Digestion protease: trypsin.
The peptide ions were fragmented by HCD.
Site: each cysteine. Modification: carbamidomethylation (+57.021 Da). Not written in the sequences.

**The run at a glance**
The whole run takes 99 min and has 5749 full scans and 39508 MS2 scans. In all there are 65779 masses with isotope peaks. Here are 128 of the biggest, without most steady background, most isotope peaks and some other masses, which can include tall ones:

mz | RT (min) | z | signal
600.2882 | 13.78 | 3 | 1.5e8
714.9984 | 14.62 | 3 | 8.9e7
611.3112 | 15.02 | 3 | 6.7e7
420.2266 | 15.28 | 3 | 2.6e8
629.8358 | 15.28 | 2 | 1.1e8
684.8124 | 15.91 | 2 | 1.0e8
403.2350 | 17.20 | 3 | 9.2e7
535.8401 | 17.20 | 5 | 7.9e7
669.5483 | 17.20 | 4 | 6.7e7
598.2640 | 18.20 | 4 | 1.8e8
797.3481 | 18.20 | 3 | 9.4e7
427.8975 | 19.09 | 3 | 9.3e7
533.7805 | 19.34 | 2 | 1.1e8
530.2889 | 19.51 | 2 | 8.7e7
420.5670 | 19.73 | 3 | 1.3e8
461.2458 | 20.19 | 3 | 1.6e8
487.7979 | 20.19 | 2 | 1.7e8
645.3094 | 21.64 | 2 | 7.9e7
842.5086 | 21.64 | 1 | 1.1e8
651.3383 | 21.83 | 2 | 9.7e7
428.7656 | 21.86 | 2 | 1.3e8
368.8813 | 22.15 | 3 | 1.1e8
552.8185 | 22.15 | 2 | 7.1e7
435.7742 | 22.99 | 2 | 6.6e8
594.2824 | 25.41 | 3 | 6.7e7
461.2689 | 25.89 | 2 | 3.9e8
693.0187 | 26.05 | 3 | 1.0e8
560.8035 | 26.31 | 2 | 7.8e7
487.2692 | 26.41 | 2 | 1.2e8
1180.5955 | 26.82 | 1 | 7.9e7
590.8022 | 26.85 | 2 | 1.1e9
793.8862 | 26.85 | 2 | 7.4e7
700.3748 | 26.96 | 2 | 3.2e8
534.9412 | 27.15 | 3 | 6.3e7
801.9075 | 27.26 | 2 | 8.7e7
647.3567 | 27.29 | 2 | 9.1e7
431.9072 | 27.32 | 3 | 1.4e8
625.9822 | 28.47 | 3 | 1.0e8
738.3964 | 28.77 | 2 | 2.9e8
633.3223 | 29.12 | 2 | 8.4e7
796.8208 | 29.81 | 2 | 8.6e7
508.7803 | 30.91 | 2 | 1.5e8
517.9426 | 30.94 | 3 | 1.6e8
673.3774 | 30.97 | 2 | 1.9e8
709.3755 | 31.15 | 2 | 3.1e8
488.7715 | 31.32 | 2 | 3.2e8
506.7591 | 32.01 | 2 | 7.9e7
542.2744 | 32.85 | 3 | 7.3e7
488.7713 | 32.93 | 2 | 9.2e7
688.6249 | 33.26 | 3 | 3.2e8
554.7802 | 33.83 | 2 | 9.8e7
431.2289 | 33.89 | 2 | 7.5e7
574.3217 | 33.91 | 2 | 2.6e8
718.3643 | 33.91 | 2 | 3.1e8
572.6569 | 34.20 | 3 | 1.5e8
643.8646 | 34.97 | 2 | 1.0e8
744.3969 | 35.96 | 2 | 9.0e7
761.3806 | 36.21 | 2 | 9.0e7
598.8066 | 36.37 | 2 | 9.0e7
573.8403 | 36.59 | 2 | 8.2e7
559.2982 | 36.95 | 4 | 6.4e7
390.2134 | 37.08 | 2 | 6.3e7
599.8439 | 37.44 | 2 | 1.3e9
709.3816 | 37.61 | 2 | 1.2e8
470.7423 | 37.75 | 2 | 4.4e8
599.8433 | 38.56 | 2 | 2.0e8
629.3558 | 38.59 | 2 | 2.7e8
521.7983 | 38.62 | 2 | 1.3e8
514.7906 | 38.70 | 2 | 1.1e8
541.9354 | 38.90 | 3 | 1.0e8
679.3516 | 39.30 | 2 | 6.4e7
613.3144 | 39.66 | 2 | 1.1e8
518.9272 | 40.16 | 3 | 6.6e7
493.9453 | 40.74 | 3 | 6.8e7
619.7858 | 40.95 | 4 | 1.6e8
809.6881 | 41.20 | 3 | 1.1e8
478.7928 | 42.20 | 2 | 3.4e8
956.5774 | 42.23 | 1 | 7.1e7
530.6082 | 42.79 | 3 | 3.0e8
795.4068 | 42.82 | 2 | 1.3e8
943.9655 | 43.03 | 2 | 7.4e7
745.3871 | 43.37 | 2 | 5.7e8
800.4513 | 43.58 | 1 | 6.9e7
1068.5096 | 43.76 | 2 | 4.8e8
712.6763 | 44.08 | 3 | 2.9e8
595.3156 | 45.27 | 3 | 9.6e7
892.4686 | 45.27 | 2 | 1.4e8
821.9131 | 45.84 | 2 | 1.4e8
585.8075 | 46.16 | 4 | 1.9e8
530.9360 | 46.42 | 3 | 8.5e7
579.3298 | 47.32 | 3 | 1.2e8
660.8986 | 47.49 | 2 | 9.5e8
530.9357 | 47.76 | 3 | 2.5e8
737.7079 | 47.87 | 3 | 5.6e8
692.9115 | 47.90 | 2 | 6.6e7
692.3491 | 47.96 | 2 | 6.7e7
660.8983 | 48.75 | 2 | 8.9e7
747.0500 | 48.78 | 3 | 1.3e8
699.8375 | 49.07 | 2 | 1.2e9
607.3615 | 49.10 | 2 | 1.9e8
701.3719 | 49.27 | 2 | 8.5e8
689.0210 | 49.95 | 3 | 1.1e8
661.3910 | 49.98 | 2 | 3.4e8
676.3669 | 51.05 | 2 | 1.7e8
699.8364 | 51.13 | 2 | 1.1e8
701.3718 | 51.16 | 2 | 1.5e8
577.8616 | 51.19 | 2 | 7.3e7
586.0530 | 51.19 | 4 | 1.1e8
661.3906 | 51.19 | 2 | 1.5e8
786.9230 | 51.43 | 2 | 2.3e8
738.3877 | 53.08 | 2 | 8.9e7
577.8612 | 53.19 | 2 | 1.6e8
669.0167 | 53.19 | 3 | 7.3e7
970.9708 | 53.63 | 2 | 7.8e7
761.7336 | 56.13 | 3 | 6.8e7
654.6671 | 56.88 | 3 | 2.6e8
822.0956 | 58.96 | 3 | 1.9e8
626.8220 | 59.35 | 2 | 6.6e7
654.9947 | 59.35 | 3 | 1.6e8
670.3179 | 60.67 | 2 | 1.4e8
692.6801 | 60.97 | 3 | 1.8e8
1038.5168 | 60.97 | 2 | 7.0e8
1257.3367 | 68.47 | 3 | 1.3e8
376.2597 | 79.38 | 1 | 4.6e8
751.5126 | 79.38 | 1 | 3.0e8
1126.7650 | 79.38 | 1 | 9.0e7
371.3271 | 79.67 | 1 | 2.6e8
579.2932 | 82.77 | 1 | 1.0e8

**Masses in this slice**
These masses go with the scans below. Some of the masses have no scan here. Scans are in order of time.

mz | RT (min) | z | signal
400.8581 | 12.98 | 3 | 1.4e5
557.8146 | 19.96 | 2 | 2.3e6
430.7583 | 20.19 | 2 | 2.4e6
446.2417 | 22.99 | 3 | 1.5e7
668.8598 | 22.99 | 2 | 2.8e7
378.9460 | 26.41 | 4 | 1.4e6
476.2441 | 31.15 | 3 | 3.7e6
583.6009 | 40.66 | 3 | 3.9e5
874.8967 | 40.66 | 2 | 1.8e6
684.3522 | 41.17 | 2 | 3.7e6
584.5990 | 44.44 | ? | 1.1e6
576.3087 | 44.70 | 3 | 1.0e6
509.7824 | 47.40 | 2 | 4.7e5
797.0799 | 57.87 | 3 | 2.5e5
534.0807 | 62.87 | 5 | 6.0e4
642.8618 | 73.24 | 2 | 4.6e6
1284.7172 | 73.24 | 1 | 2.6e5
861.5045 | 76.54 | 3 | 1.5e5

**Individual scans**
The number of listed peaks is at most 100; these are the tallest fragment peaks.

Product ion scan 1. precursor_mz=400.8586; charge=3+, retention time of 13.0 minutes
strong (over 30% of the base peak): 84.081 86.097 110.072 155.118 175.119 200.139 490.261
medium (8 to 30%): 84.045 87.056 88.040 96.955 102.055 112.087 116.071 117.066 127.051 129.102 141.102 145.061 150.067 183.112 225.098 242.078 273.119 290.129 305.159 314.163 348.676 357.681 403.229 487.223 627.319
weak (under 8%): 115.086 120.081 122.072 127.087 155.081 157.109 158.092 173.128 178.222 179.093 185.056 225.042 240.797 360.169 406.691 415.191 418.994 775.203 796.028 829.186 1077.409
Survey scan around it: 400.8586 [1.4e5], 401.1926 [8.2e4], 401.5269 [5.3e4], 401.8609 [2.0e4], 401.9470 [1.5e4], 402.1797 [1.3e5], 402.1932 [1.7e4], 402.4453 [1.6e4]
Explained peaks: 175.119 = y(1); 403.229 = y(3); 490.261 = y(4); 627.319 = y(5); 314.163 = y(5)^2; 357.681 = y(6)^2; 415.191 = y(7)^2; 157.109 = y(1)-H2O; 158.092 = y(1)-NH3; 273.119 = y(2)-NH3; 305.159 = y(5)-H2O^2; 348.676 = y(6)-H2O^2; 87.056 = a(1); 200.139 = a(2); 117.066 = internal GS-CO; 127.051 = internal GS-H2O; 145.061 = internal GS; 225.098 = internal SH; 86.097 = imm(L/I); 88.040 = imm(D); 110.072 = imm(H); 112.087 = imm(R-NH3)
Proposed peptides:
1) NIGSDSHSLDR (confidence 0.99)

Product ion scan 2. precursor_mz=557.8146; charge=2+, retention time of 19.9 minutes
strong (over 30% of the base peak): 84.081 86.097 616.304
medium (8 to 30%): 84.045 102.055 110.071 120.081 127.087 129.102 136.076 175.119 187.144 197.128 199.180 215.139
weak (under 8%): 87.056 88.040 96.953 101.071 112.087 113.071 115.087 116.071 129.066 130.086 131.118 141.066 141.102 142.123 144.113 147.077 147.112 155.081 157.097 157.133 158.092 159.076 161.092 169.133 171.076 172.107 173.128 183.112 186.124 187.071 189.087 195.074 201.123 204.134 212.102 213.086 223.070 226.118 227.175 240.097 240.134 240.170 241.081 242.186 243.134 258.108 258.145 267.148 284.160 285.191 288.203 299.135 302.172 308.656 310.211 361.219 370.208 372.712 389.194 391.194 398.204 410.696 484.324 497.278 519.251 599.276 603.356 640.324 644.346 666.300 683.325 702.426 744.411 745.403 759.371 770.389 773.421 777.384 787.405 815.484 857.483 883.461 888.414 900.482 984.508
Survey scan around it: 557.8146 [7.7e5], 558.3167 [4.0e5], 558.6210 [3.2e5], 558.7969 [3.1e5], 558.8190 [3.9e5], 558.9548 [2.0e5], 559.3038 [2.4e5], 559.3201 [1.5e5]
Explained peaks: 175.119 = y(1); 391.194 = y(3); 519.251 = y(4); 616.304 = y(5); 308.656 = y(5)^2; 787.405 = y(6); 900.482 = y(7); 215.139 = b(2); 158.092 = y(1)-NH3; 599.276 = y(5)-NH3; 883.461 = y(7)-NH3; 984.508 = y(8)-NH3; 197.128 = b(2)-H2O; 310.211 = b(3)-H2O; 187.144 = a(2); 226.118 = internal PQ; 285.191 = internal IK[Carbamyl]; 84.045 = imm(Q-NH3); 86.097 = imm(L/I); 88.040 = imm(D); 101.071 = imm(Q); 112.087 = imm(R-NH3)
Proposed peptides:
1) ITIK[Carbamyl]PQTDR (confidence 0.90)

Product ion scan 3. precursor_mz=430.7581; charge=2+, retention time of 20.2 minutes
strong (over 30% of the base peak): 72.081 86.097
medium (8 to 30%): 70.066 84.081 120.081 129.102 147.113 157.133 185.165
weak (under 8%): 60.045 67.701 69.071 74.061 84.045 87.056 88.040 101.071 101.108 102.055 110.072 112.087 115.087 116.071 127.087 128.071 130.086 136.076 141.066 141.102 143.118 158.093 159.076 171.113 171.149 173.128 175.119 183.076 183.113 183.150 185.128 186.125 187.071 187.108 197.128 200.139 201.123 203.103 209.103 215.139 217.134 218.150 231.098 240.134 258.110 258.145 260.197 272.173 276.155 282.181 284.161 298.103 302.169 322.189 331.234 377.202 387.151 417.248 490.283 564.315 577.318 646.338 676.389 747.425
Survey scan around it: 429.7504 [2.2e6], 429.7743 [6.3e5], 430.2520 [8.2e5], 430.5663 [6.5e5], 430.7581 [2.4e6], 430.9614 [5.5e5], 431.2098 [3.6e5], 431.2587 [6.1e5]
Explained peaks: 147.113 = y(1); 276.155 = y(2); 377.202 = y(3); 490.283 = y(4); 577.318 = y(5); 676.389 = y(6); 747.425 = y(7); 185.128 = b(2); 129.102 = y(1)-H2O; 130.086 = y(1)-NH3; 258.145 = y(2)-H2O; 157.133 = a(2); 143.118 = internal AV-CO; 171.113 = internal AV; 173.128 = internal SL-CO; 183.113 = internal SL-H2O; 187.108 = internal VS; 197.128 = internal LT-H2O; 201.123 = internal SL; 203.103 = internal TE-CO; 215.139 = internal LT; 231.098 = internal TE; 284.161 = internal SLT-H2O; 302.169 = internal SLT; 60.045 = imm(S); 72.081 = imm(V); 74.061 = imm(T); 84.045 = imm(E-H2O); 84.081 = imm(K-NH3); 86.097 = imm(L/I); 101.108 = imm(K); 102.055 = imm(E)
Proposed peptides:
1) IAVSLTEK (confidence 0.99)

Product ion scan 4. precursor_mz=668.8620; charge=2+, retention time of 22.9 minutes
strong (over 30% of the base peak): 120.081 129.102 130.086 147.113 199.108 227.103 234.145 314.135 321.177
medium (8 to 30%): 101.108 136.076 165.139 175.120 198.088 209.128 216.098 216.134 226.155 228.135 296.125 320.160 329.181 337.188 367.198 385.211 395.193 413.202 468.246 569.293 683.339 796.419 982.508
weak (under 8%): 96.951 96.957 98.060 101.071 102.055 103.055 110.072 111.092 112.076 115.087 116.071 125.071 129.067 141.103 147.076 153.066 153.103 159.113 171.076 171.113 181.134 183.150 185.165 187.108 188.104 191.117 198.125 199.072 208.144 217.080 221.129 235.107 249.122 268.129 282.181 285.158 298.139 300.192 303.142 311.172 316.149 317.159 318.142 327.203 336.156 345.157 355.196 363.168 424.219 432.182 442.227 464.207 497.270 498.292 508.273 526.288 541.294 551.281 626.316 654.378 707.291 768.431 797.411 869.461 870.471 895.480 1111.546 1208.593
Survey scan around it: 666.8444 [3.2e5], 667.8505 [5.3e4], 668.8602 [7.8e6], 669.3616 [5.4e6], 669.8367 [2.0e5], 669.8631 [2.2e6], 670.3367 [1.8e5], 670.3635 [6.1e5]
Explained peaks: 147.113 = y(1); 234.145 = y(2); 321.177 = y(3); 468.246 = y(4); 569.293 = y(5); 683.339 = y(6); 796.419 = y(7); 895.480 = y(8); 982.508 = y(9); 1111.546 = y(10); 1208.593 = y(11); 226.155 = b(2); 355.196 = b(3); 442.227 = b(4); 541.294 = b(5); 654.378 = b(6); 768.431 = b(7); 869.461 = b(8); 129.102 = y(1)-H2O; 130.086 = y(1)-NH3; 216.134 = y(2)-H2O; 551.281 = y(5)-H2O; 208.144 = b(2)-H2O; 209.128 = b(2)-NH3; 337.188 = b(3)-H2O; 424.219 = b(4)-H2O; 101.108 = a(1); 327.203 = a(3); 159.113 = internal SV-CO; 187.108 = internal SV; 188.104 = internal NT-CO; 198.088 = internal NT-H2O; 199.072 = internal ES-H2O; 199.108 = internal PE-CO; 216.098 = internal NT; 217.080 = internal ES; 221.129 = internal TF-CO; 227.103 = internal PE; 228.135 = internal LN; 235.107 = internal FS; 249.122 = internal TF; 282.181 = internal SVL-H2O; 296.125 = internal PES-H2O; 298.139 = internal ESV-H2O; 300.192 = internal SVL; 311.172 = internal LNT-H2O; 314.135 = internal PES; 316.149 = internal ESV; 318.142 = internal TFS-H2O; 329.181 = internal LNT; 336.156 = internal TFS; 345.157 = internal NTF-H2O; 363.168 = internal NTF; 413.202 = internal PESV; 526.288 = internal PESVL; 102.055 = imm(E); 120.081 = imm(F)
Proposed peptides:
1) KPESVLNTFSSK (confidence 0.99)

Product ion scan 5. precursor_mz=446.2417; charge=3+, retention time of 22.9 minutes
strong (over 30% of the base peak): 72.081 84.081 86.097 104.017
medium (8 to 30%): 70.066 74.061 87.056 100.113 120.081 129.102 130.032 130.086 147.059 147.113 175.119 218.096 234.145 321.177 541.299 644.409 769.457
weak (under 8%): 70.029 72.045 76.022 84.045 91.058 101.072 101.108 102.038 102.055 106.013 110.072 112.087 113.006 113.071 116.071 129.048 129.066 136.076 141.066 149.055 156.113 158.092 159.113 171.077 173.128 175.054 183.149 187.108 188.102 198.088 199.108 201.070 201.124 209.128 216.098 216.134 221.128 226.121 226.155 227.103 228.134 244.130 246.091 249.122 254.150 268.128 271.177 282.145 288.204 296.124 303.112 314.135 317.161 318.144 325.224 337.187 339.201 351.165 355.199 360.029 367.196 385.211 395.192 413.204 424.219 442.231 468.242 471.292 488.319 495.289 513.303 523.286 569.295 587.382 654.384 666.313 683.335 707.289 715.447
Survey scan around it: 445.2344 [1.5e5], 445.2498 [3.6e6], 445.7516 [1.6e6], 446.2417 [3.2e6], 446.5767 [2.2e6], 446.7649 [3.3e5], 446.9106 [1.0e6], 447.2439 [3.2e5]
Same neutral mass as scan 4, at another charge and at about the same time. The peaks in common include scan 4's b(5), b(6), y(1), y(2), y(3), y(4), y(5) and y(6).
Explained peaks: 147.113 = y(1); 74.061 = y(1)^2; 234.145 = y(2); 321.177 = y(3); 468.242 = y(4); 569.295 = y(5); 683.335 = y(6); 226.155 = b(2); 355.199 = b(3); 442.231 = b(4); 541.299 = b(5); 654.384 = b(6); 129.102 = y(1)-H2O; 130.086 = y(1)-NH3; 216.134 = y(2)-H2O; 666.313 = y(6)-NH3; 209.128 = b(2)-NH3; 337.187 = b(3)-H2O; 424.219 = b(4)-H2O; 523.286 = b(5)-H2O; 101.108 = a(1); 513.303 = a(5); 296.124 = internal PES-H2O; 314.135 = internal PES; 413.204 = internal PESV; 70.066 = imm(P); 72.081 = imm(V); 84.045 = imm(E-H2O); 84.081 = imm(K-NH3); 86.097 = imm(L/I); 87.056 = imm(N); 102.055 = imm(E); 120.081 = imm(F)
Proposed peptides:
1) KPESVLNTFSSK (confidence 0.99)

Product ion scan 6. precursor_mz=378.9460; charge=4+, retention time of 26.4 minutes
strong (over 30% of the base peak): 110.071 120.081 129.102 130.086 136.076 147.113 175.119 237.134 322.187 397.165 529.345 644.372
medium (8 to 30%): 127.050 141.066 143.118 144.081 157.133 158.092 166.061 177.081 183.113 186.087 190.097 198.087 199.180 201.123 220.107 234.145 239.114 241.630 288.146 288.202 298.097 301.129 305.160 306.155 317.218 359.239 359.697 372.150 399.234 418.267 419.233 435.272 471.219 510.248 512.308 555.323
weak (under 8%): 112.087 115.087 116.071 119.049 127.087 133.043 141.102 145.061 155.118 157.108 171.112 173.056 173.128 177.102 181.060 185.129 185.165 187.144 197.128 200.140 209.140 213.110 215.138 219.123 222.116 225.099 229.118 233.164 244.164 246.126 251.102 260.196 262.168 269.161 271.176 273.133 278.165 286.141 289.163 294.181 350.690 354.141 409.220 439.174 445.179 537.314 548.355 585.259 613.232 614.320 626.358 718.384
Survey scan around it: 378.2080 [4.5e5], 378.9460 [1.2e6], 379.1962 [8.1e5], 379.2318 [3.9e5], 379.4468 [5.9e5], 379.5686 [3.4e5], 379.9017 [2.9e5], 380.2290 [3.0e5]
Explained peaks: 147.113 = y(1); 260.196 = y(2); 317.218 = y(3); 418.267 = y(4); 555.323 = y(5); 278.165 = y(5)^2; 718.384 = y(6); 359.697 = y(6)^2; 237.134 = b(2); 397.165 = b(3); 510.248 = b(4); 129.102 = y(1)-H2O; 130.086 = y(1)-NH3; 201.123 = y(4)-NH3^2; 537.314 = y(5)-H2O; 269.161 = y(5)-H2O^2; 350.690 = y(6)-H2O^2; 219.123 = b(2)-H2O; 209.140 = a(2); 286.141 = internal LGD; 409.220 = internal HTGL; 110.071 = imm(H); 133.043 = imm(C(cam)); 136.076 = imm(Y)
Proposed peptides:
1) VHCLLGDYHTGLK (confidence 0.99)

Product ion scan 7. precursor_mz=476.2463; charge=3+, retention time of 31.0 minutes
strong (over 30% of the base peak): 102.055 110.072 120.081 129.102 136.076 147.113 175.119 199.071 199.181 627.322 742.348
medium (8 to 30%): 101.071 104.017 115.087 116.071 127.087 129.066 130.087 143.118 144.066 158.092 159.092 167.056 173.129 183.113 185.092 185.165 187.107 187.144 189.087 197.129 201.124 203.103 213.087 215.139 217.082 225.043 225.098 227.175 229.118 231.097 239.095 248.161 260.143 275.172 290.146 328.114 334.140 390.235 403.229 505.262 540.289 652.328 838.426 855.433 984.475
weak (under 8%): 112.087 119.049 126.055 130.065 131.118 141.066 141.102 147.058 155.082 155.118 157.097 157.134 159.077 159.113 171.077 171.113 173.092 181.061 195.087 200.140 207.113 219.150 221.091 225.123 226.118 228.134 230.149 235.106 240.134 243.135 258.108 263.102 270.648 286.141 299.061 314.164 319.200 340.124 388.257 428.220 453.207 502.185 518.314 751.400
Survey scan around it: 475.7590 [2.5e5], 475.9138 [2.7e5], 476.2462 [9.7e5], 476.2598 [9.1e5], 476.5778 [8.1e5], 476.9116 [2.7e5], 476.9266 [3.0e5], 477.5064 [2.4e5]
Explained peaks: 175.119 = y(1); 290.146 = y(2); 403.229 = y(3); 540.289 = y(4); 270.648 = y(4)^2; 627.322 = y(5); 314.164 = y(5)^2; 742.348 = y(6); 855.433 = y(7); 428.220 = y(7)^2; 984.475 = y(8); 227.175 = b(2); 158.092 = y(1)-NH3; 199.181 = a(2); 340.124 = internal DSH; 453.207 = internal IDSH; 102.055 = imm(E); 110.072 = imm(H); 112.087 = imm(R-NH3)
Proposed peptides:
1) LLDTEIDSHIDR (confidence 0.99)
Probably mixed in: LSVFDAATK (2+), giving 147.113 = y(1); 201.124 = b(2); 248.161 = y(2); 319.200 = y(3); 390.235 = y(4); 505.262 = y(5); 652.328 = y(6); 751.400 = y(7); 838.426 = y(8)

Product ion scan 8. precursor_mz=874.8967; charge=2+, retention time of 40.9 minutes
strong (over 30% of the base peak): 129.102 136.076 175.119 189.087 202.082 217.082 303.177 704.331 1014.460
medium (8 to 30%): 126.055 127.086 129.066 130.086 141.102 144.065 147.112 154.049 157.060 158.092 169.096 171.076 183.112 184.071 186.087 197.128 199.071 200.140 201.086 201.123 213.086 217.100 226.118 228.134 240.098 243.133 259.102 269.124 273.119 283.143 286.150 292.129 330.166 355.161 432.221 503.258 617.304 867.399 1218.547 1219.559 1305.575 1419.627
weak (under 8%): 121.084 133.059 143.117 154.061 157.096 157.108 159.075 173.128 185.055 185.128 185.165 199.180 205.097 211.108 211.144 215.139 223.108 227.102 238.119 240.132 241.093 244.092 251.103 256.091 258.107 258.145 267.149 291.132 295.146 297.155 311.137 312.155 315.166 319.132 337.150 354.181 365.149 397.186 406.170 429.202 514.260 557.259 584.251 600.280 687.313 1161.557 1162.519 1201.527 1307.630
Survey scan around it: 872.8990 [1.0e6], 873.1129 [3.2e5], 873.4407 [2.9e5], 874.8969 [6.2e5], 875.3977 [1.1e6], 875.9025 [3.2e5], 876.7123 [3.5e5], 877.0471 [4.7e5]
Explained peaks: 175.119 = y(1); 303.177 = y(2); 432.221 = y(3); 503.258 = y(4); 617.304 = y(5); 704.331 = y(6); 867.399 = y(7); 1014.460 = y(8); 1218.547 = y(10); 1305.575 = y(11); 1419.627 = y(12); 217.082 = b(2); 330.166 = b(3); 157.108 = y(1)-H2O; 158.092 = y(1)-NH3; 286.150 = y(2)-NH3; 600.280 = y(5)-NH3; 687.313 = y(6)-NH3; 1201.527 = y(10)-NH3; 199.071 = b(2)-H2O; 312.155 = b(3)-H2O; 189.087 = a(2); 184.071 = internal NS-H2O; 186.087 = internal NA; 200.140 = internal IN-CO; 201.086 = internal AE; 202.082 = internal NS; 205.097 = internal GF; 215.139 = internal EI-CO; 223.108 = internal YS-CO; 228.134 = internal IN; 240.098 = internal EQ-H2O; 241.093 = internal NSG-H2O; 243.133 = internal EI; 251.103 = internal YS; 258.107 = internal EQ; 259.102 = internal NSG; 267.149 = internal FF-CO; 273.119 = internal SNA; 283.143 = internal FY-CO; 292.129 = internal SGF; 295.146 = internal FF; 297.155 = internal INS-H2O; 311.137 = internal FY; 315.166 = internal INS; 406.170 = internal NSGF; 136.076 = imm(Y); 1219.559 = y(10) 13C
Proposed peptides:
1) SEINSGFFYSNAEQR (confidence 0.99)

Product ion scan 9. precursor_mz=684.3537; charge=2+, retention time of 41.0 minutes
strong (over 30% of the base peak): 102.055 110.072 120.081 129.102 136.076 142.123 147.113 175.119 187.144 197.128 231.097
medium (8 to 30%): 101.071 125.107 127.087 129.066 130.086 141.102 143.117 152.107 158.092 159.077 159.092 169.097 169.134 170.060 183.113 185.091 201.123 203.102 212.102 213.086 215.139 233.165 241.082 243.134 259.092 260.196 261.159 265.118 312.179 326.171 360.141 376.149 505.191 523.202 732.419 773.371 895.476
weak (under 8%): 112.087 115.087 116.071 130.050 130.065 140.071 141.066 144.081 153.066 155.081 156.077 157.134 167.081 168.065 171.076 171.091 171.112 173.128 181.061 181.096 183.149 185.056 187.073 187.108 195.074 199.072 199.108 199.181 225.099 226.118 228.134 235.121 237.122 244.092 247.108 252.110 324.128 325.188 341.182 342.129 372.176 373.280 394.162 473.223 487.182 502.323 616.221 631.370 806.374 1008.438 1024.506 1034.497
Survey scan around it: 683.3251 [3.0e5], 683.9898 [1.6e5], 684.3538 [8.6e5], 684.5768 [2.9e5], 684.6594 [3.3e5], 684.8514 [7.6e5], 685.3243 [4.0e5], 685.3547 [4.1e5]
Explained peaks: 147.113 = y(1); 260.196 = y(2); 373.280 = y(3); 502.323 = y(4); 631.370 = y(5); 732.419 = y(6); 895.476 = y(7); 215.139 = b(2); 473.223 = b(4); 129.102 = y(1)-H2O; 130.086 = y(1)-NH3; 197.128 = b(2)-H2O; 326.171 = b(3)-H2O; 187.144 = a(2); 342.129 = internal TEE-H2O; 360.141 = internal TEE; 372.176 = internal EEL; 376.149 = internal EYT-H2O; 394.162 = internal EYT; 523.202 = internal TEEY; 102.055 = imm(E); 136.076 = imm(Y)
Proposed peptides:
1) LTEEYTEELLK (confidence 0.99)

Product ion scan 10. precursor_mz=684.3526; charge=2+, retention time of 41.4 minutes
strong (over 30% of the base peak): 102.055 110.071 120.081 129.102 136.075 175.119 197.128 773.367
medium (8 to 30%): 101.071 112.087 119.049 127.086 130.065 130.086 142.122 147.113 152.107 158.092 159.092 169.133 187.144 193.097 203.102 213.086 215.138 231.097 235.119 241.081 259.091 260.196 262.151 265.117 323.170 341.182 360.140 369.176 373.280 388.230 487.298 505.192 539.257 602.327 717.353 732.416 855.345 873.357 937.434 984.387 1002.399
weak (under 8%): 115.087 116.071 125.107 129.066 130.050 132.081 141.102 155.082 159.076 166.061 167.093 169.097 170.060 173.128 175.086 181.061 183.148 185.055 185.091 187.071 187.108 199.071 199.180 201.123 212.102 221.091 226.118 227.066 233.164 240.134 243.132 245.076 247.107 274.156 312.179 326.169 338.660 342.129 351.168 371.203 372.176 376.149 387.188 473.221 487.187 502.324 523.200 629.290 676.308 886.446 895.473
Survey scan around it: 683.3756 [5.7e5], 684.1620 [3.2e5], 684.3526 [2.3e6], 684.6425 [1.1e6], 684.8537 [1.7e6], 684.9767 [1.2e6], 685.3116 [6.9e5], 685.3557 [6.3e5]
The same precursor as scan 9 and at about the same time. The peaks in common include scan 9's b(2), b(4), y(1), y(2), y(3), y(4), y(6) and y(7).
Explained peaks: 147.113 = y(1); 260.196 = y(2); 373.280 = y(3); 502.324 = y(4); 732.416 = y(6); 895.473 = y(7); 215.138 = b(2); 473.221 = b(4); 129.102 = y(1)-H2O; 130.086 = y(1)-NH3; 197.128 = b(2)-H2O; 326.169 = b(3)-H2O; 187.144 = a(2); 342.129 = internal TEE-H2O; 360.140 = internal TEE; 372.176 = internal EEL; 523.200 = internal TEEY; 102.055 = imm(E); 136.075 = imm(Y)
Proposed peptides:
1) LTEEYTEELLK (confidence 0.99)

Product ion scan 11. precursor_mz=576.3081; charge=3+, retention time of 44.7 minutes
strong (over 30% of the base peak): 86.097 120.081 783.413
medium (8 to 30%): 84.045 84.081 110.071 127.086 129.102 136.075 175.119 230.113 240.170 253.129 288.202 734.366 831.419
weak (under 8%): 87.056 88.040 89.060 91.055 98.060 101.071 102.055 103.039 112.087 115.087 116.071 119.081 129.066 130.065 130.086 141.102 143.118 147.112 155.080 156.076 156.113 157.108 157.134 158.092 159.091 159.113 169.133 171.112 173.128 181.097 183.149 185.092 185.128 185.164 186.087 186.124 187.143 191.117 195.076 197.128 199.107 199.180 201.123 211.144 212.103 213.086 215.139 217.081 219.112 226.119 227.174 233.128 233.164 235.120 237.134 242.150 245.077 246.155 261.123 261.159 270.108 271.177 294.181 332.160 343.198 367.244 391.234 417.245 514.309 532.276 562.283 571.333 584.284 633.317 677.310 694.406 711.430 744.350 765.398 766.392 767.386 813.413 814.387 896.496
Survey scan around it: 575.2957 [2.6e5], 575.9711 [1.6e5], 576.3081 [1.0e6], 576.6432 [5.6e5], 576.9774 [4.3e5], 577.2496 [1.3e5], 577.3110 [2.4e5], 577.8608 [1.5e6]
Explained peaks: 175.119 = y(1); 288.202 = y(2); 417.245 = y(3); 532.276 = y(4); 633.317 = y(5); 734.366 = y(6); 831.419 = y(7); 367.244 = b(3); 514.309 = b(4); 571.333 = b(5); 783.413 = b(7); 896.496 = b(8); 157.108 = y(1)-H2O; 158.092 = y(1)-NH3; 271.177 = y(2)-NH3; 813.413 = y(7)-H2O; 814.387 = y(7)-NH3; 237.134 = b(2)-NH3; 765.398 = b(7)-H2O; 766.392 = b(7)-NH3; 127.086 = internal GP-CO; 155.080 = internal GP; 171.112 = internal PT-CO; 181.097 = internal PT-H2O; 183.149 = internal PL-CO; 185.092 = internal PD-CO; 199.107 = internal PT; 211.144 = internal PL; 213.086 = internal PD; 217.081 = internal TD; 233.164 = internal LF-CO; 245.077 = internal DE; 261.159 = internal LF; 270.108 = internal GPD; 84.045 = imm(E-H2O); 86.097 = imm(L/I); 88.040 = imm(D); 102.055 = imm(E); 112.087 = imm(R-NH3); 120.081 = imm(F)
Proposed peptides:
1) RPLFGPDLPTTDEIR (confidence 0.99)

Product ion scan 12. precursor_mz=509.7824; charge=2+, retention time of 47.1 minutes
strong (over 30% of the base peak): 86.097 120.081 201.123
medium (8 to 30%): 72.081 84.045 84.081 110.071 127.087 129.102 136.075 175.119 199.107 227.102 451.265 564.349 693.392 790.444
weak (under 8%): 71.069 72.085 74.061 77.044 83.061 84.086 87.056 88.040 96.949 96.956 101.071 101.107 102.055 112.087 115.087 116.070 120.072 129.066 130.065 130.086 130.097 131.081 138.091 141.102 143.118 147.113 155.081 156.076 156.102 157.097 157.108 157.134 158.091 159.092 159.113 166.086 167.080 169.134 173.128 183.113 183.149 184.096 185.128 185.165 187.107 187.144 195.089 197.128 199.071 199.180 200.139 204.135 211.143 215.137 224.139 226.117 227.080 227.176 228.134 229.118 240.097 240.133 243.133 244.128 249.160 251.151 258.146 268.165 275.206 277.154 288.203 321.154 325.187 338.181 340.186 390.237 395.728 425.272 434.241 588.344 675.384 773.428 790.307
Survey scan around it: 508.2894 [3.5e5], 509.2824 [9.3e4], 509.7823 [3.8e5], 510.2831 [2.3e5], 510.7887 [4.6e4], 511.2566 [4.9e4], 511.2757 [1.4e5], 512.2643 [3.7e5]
Explained peaks: 175.119 = y(1); 338.181 = y(2); 451.265 = y(3); 564.349 = y(4); 693.392 = y(5); 790.444 = y(6); 395.728 = y(6)^2; 229.118 = b(2); 157.108 = y(1)-H2O; 158.091 = y(1)-NH3; 321.154 = y(2)-NH3; 434.241 = y(3)-NH3; 675.384 = y(5)-H2O; 88.040 = a(1); 201.123 = a(2); 183.149 = internal LP-CO; 199.107 = internal PE-CO; 199.180 = internal IL-CO; 211.143 = internal LP; 215.137 = internal EI-CO; 227.102 = internal PE; 227.176 = internal IL; 243.133 = internal EI; 249.160 = internal LY-CO; 277.154 = internal LY; 340.186 = internal LPE; 390.237 = internal ILY; 84.045 = imm(E-H2O); 86.097 = imm(L/I); 102.055 = imm(E); 112.087 = imm(R-NH3); 136.075 = imm(Y)
Proposed peptides:
1) DLPEILYR (confidence 0.99)

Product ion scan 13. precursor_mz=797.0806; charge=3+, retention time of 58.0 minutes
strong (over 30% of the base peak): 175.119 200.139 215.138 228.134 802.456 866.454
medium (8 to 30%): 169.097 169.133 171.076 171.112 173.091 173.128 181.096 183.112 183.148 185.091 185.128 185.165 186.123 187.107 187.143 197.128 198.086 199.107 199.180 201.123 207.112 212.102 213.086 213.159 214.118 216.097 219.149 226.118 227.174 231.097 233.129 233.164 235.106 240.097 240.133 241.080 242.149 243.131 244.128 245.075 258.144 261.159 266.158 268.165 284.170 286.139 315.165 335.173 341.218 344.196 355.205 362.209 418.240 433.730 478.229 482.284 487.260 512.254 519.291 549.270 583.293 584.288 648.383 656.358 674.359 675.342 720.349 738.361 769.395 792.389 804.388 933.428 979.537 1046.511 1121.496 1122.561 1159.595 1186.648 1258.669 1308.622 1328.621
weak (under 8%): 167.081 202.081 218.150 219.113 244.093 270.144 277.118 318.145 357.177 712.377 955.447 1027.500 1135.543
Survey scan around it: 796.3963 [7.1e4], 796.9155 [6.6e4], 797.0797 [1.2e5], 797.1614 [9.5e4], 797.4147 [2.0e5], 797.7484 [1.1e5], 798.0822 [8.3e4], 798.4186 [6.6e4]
Explained peaks: 284.170 = y(2); 355.205 = y(3); 712.377 = y(6); 769.395 = y(7); 866.454 = y(8); 433.730 = y(8)^2; 979.537 = y(9); 235.106 = b(2); 549.270 = b(5); 792.389 = b(8); 955.447 = b(9); 266.158 = y(2)-H2O; 648.383 = y(6)-CH4SO; 802.456 = y(8)-CH4SO; 1186.648 = y(12)-CH4SO; 318.145 = b(3)-H2O; 207.112 = a(2)
Proposed peptides:
1) FSTNVSGVYAIGDVIPGPM[Oxidation]LAHK (confidence 0.90)

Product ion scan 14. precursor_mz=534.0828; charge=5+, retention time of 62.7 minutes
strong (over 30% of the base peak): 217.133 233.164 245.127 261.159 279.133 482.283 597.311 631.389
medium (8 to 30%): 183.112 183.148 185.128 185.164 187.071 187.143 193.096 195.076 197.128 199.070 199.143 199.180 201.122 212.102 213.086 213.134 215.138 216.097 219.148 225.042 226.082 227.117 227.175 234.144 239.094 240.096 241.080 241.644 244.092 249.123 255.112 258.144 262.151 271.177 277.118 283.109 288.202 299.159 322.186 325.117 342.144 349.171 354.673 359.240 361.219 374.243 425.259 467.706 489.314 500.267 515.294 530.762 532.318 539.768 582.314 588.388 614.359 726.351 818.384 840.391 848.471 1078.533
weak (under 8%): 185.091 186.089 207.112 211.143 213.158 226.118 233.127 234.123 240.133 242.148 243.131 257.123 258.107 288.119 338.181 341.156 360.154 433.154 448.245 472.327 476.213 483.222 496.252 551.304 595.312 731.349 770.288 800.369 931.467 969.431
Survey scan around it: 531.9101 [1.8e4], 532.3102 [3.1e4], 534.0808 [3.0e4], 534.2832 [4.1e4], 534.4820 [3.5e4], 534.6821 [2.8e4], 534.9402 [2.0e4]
Explained peaks: 288.202 = y(2); 425.259 = y(3); 213.134 = y(3)^2; 482.283 = y(4); 241.644 = y(4)^2; 597.311 = y(5); 299.159 = y(5)^2; 726.351 = y(6); 840.391 = y(7); 969.431 = y(8); 212.102 = b(2); 271.177 = y(2)-NH3; 354.673 = y(6)-H2O^2; 476.213 = y(8)-H2O^2; 195.076 = b(2)-NH3; 341.156 = b(3)-H2O; 342.144 = b(3)-NH3; 931.467 = b(8)-NH3
Proposed peptides:
1) NPFLFKSNKFLTLFENEN[Deamidated]GHIR (confidence 0.90)

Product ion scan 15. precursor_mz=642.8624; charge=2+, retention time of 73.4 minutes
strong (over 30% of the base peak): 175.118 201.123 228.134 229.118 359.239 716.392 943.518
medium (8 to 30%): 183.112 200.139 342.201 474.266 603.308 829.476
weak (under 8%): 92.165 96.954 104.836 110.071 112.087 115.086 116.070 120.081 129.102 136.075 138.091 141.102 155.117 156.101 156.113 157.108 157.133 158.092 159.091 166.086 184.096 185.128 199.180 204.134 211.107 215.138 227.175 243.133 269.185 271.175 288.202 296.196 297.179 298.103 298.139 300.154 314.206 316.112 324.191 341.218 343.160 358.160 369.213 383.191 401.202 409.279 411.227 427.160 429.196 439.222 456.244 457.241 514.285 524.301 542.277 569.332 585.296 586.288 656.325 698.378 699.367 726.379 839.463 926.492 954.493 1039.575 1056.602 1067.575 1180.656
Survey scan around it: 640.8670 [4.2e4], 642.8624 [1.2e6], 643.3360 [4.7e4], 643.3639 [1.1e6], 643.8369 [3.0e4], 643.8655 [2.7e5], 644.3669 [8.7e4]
Explained peaks: 175.118 = y(1); 288.202 = y(2); 359.239 = y(3); 474.266 = y(4); 603.308 = y(5); 716.392 = y(6); 829.476 = y(7); 943.518 = y(8); 1056.602 = y(9); 229.118 = b(2); 342.201 = b(3); 456.244 = b(4); 569.332 = b(5); 157.108 = y(1)-H2O; 158.092 = y(1)-NH3; 271.175 = y(2)-NH3; 457.241 = y(4)-NH3; 585.296 = y(5)-H2O; 698.378 = y(6)-H2O; 699.367 = y(6)-NH3; 1039.575 = y(9)-NH3; 211.107 = b(2)-H2O; 324.191 = b(3)-H2O; 439.222 = b(4)-NH3; 201.123 = a(2); 314.206 = a(3); 157.133 = internal AI-CO; 185.128 = internal AI; 199.180 = internal LI-CO; 200.139 = internal IN-CO; 215.138 = internal LE-CO; 227.175 = internal LI; 228.134 = internal IN; 243.133 = internal LE; 298.103 = internal EDA-H2O; 300.154 = internal DAI; 316.112 = internal EDA; 341.218 = internal LIN; 358.160 = internal LED; 429.196 = internal LEDA; 112.087 = imm(R-NH3)
Proposed peptides:
1) DLINILEDAIR (confidence 0.99)

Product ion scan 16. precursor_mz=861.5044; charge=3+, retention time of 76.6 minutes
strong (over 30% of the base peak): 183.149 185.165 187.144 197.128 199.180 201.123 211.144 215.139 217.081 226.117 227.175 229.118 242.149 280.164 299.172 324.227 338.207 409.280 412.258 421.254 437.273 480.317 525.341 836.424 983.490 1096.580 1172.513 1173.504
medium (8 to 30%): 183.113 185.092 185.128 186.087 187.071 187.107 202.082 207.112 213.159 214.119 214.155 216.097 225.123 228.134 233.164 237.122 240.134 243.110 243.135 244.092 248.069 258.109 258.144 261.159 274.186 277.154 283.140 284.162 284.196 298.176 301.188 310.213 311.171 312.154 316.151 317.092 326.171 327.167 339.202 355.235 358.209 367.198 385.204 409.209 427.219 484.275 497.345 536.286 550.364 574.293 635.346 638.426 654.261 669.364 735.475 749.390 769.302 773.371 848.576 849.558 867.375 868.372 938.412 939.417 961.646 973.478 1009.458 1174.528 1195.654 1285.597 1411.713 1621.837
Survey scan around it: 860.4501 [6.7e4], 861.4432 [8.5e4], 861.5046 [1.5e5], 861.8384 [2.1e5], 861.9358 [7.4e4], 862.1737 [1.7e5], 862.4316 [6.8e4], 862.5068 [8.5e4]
Explained peaks: 274.186 = y(2); 421.254 = y(3); 536.286 = y(4); 635.346 = y(5); 749.390 = y(6); 836.424 = y(7); 983.490 = y(8); 1096.580 = y(9); 1195.654 = y(10); 1411.713 = y(12); 1621.837 = y(14); 284.196 = b(3); 412.258 = b(4); 525.341 = b(5); 638.426 = b(6); 735.475 = b(7); 848.576 = b(8); 961.646 = b(9); 497.345 = a(5); 280.164 = internal PIS-H2O; 298.176 = internal PIS; 299.172 = internal GIQ; 316.151 = internal SEV; 324.227 = internal LLP; 355.235 = internal IQL; 427.219 = internal PISE
Proposed peptides:
1) LGIQLLPLLPISEVLFSNVDFVR (confidence 0.99)

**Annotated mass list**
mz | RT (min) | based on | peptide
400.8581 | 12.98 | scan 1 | NIGSDSHSLDR
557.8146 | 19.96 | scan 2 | ITIK[Carbamyl]PQTDR
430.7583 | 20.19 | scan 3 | IAVSLTEK
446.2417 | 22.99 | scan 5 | KPESVLNTFSSK
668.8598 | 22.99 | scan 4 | KPESVLNTFSSK
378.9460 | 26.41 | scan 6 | VHCLLGDYHTGLK
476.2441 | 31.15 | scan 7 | LLDTEIDSHIDR
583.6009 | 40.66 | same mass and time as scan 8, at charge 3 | SEINSGFFYSNAEQR
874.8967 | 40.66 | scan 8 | SEINSGFFYSNAEQR
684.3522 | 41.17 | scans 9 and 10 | LTEEYTEELLK
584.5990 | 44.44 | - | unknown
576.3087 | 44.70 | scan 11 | RPLFGPDLPTTDEIR
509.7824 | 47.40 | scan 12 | DLPEILYR
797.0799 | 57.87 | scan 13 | FSTNVSGVYAIGDVIPGPM[Oxidation]LAHK
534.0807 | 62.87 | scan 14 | NPFLFKSNKFLTLFENEN[Deamidated]GHIR
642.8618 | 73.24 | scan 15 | DLINILEDAIR
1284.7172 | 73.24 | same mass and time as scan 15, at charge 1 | DLINILEDAIR
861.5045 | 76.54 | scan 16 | LGIQLLPLLPISEVLFSNVDFVR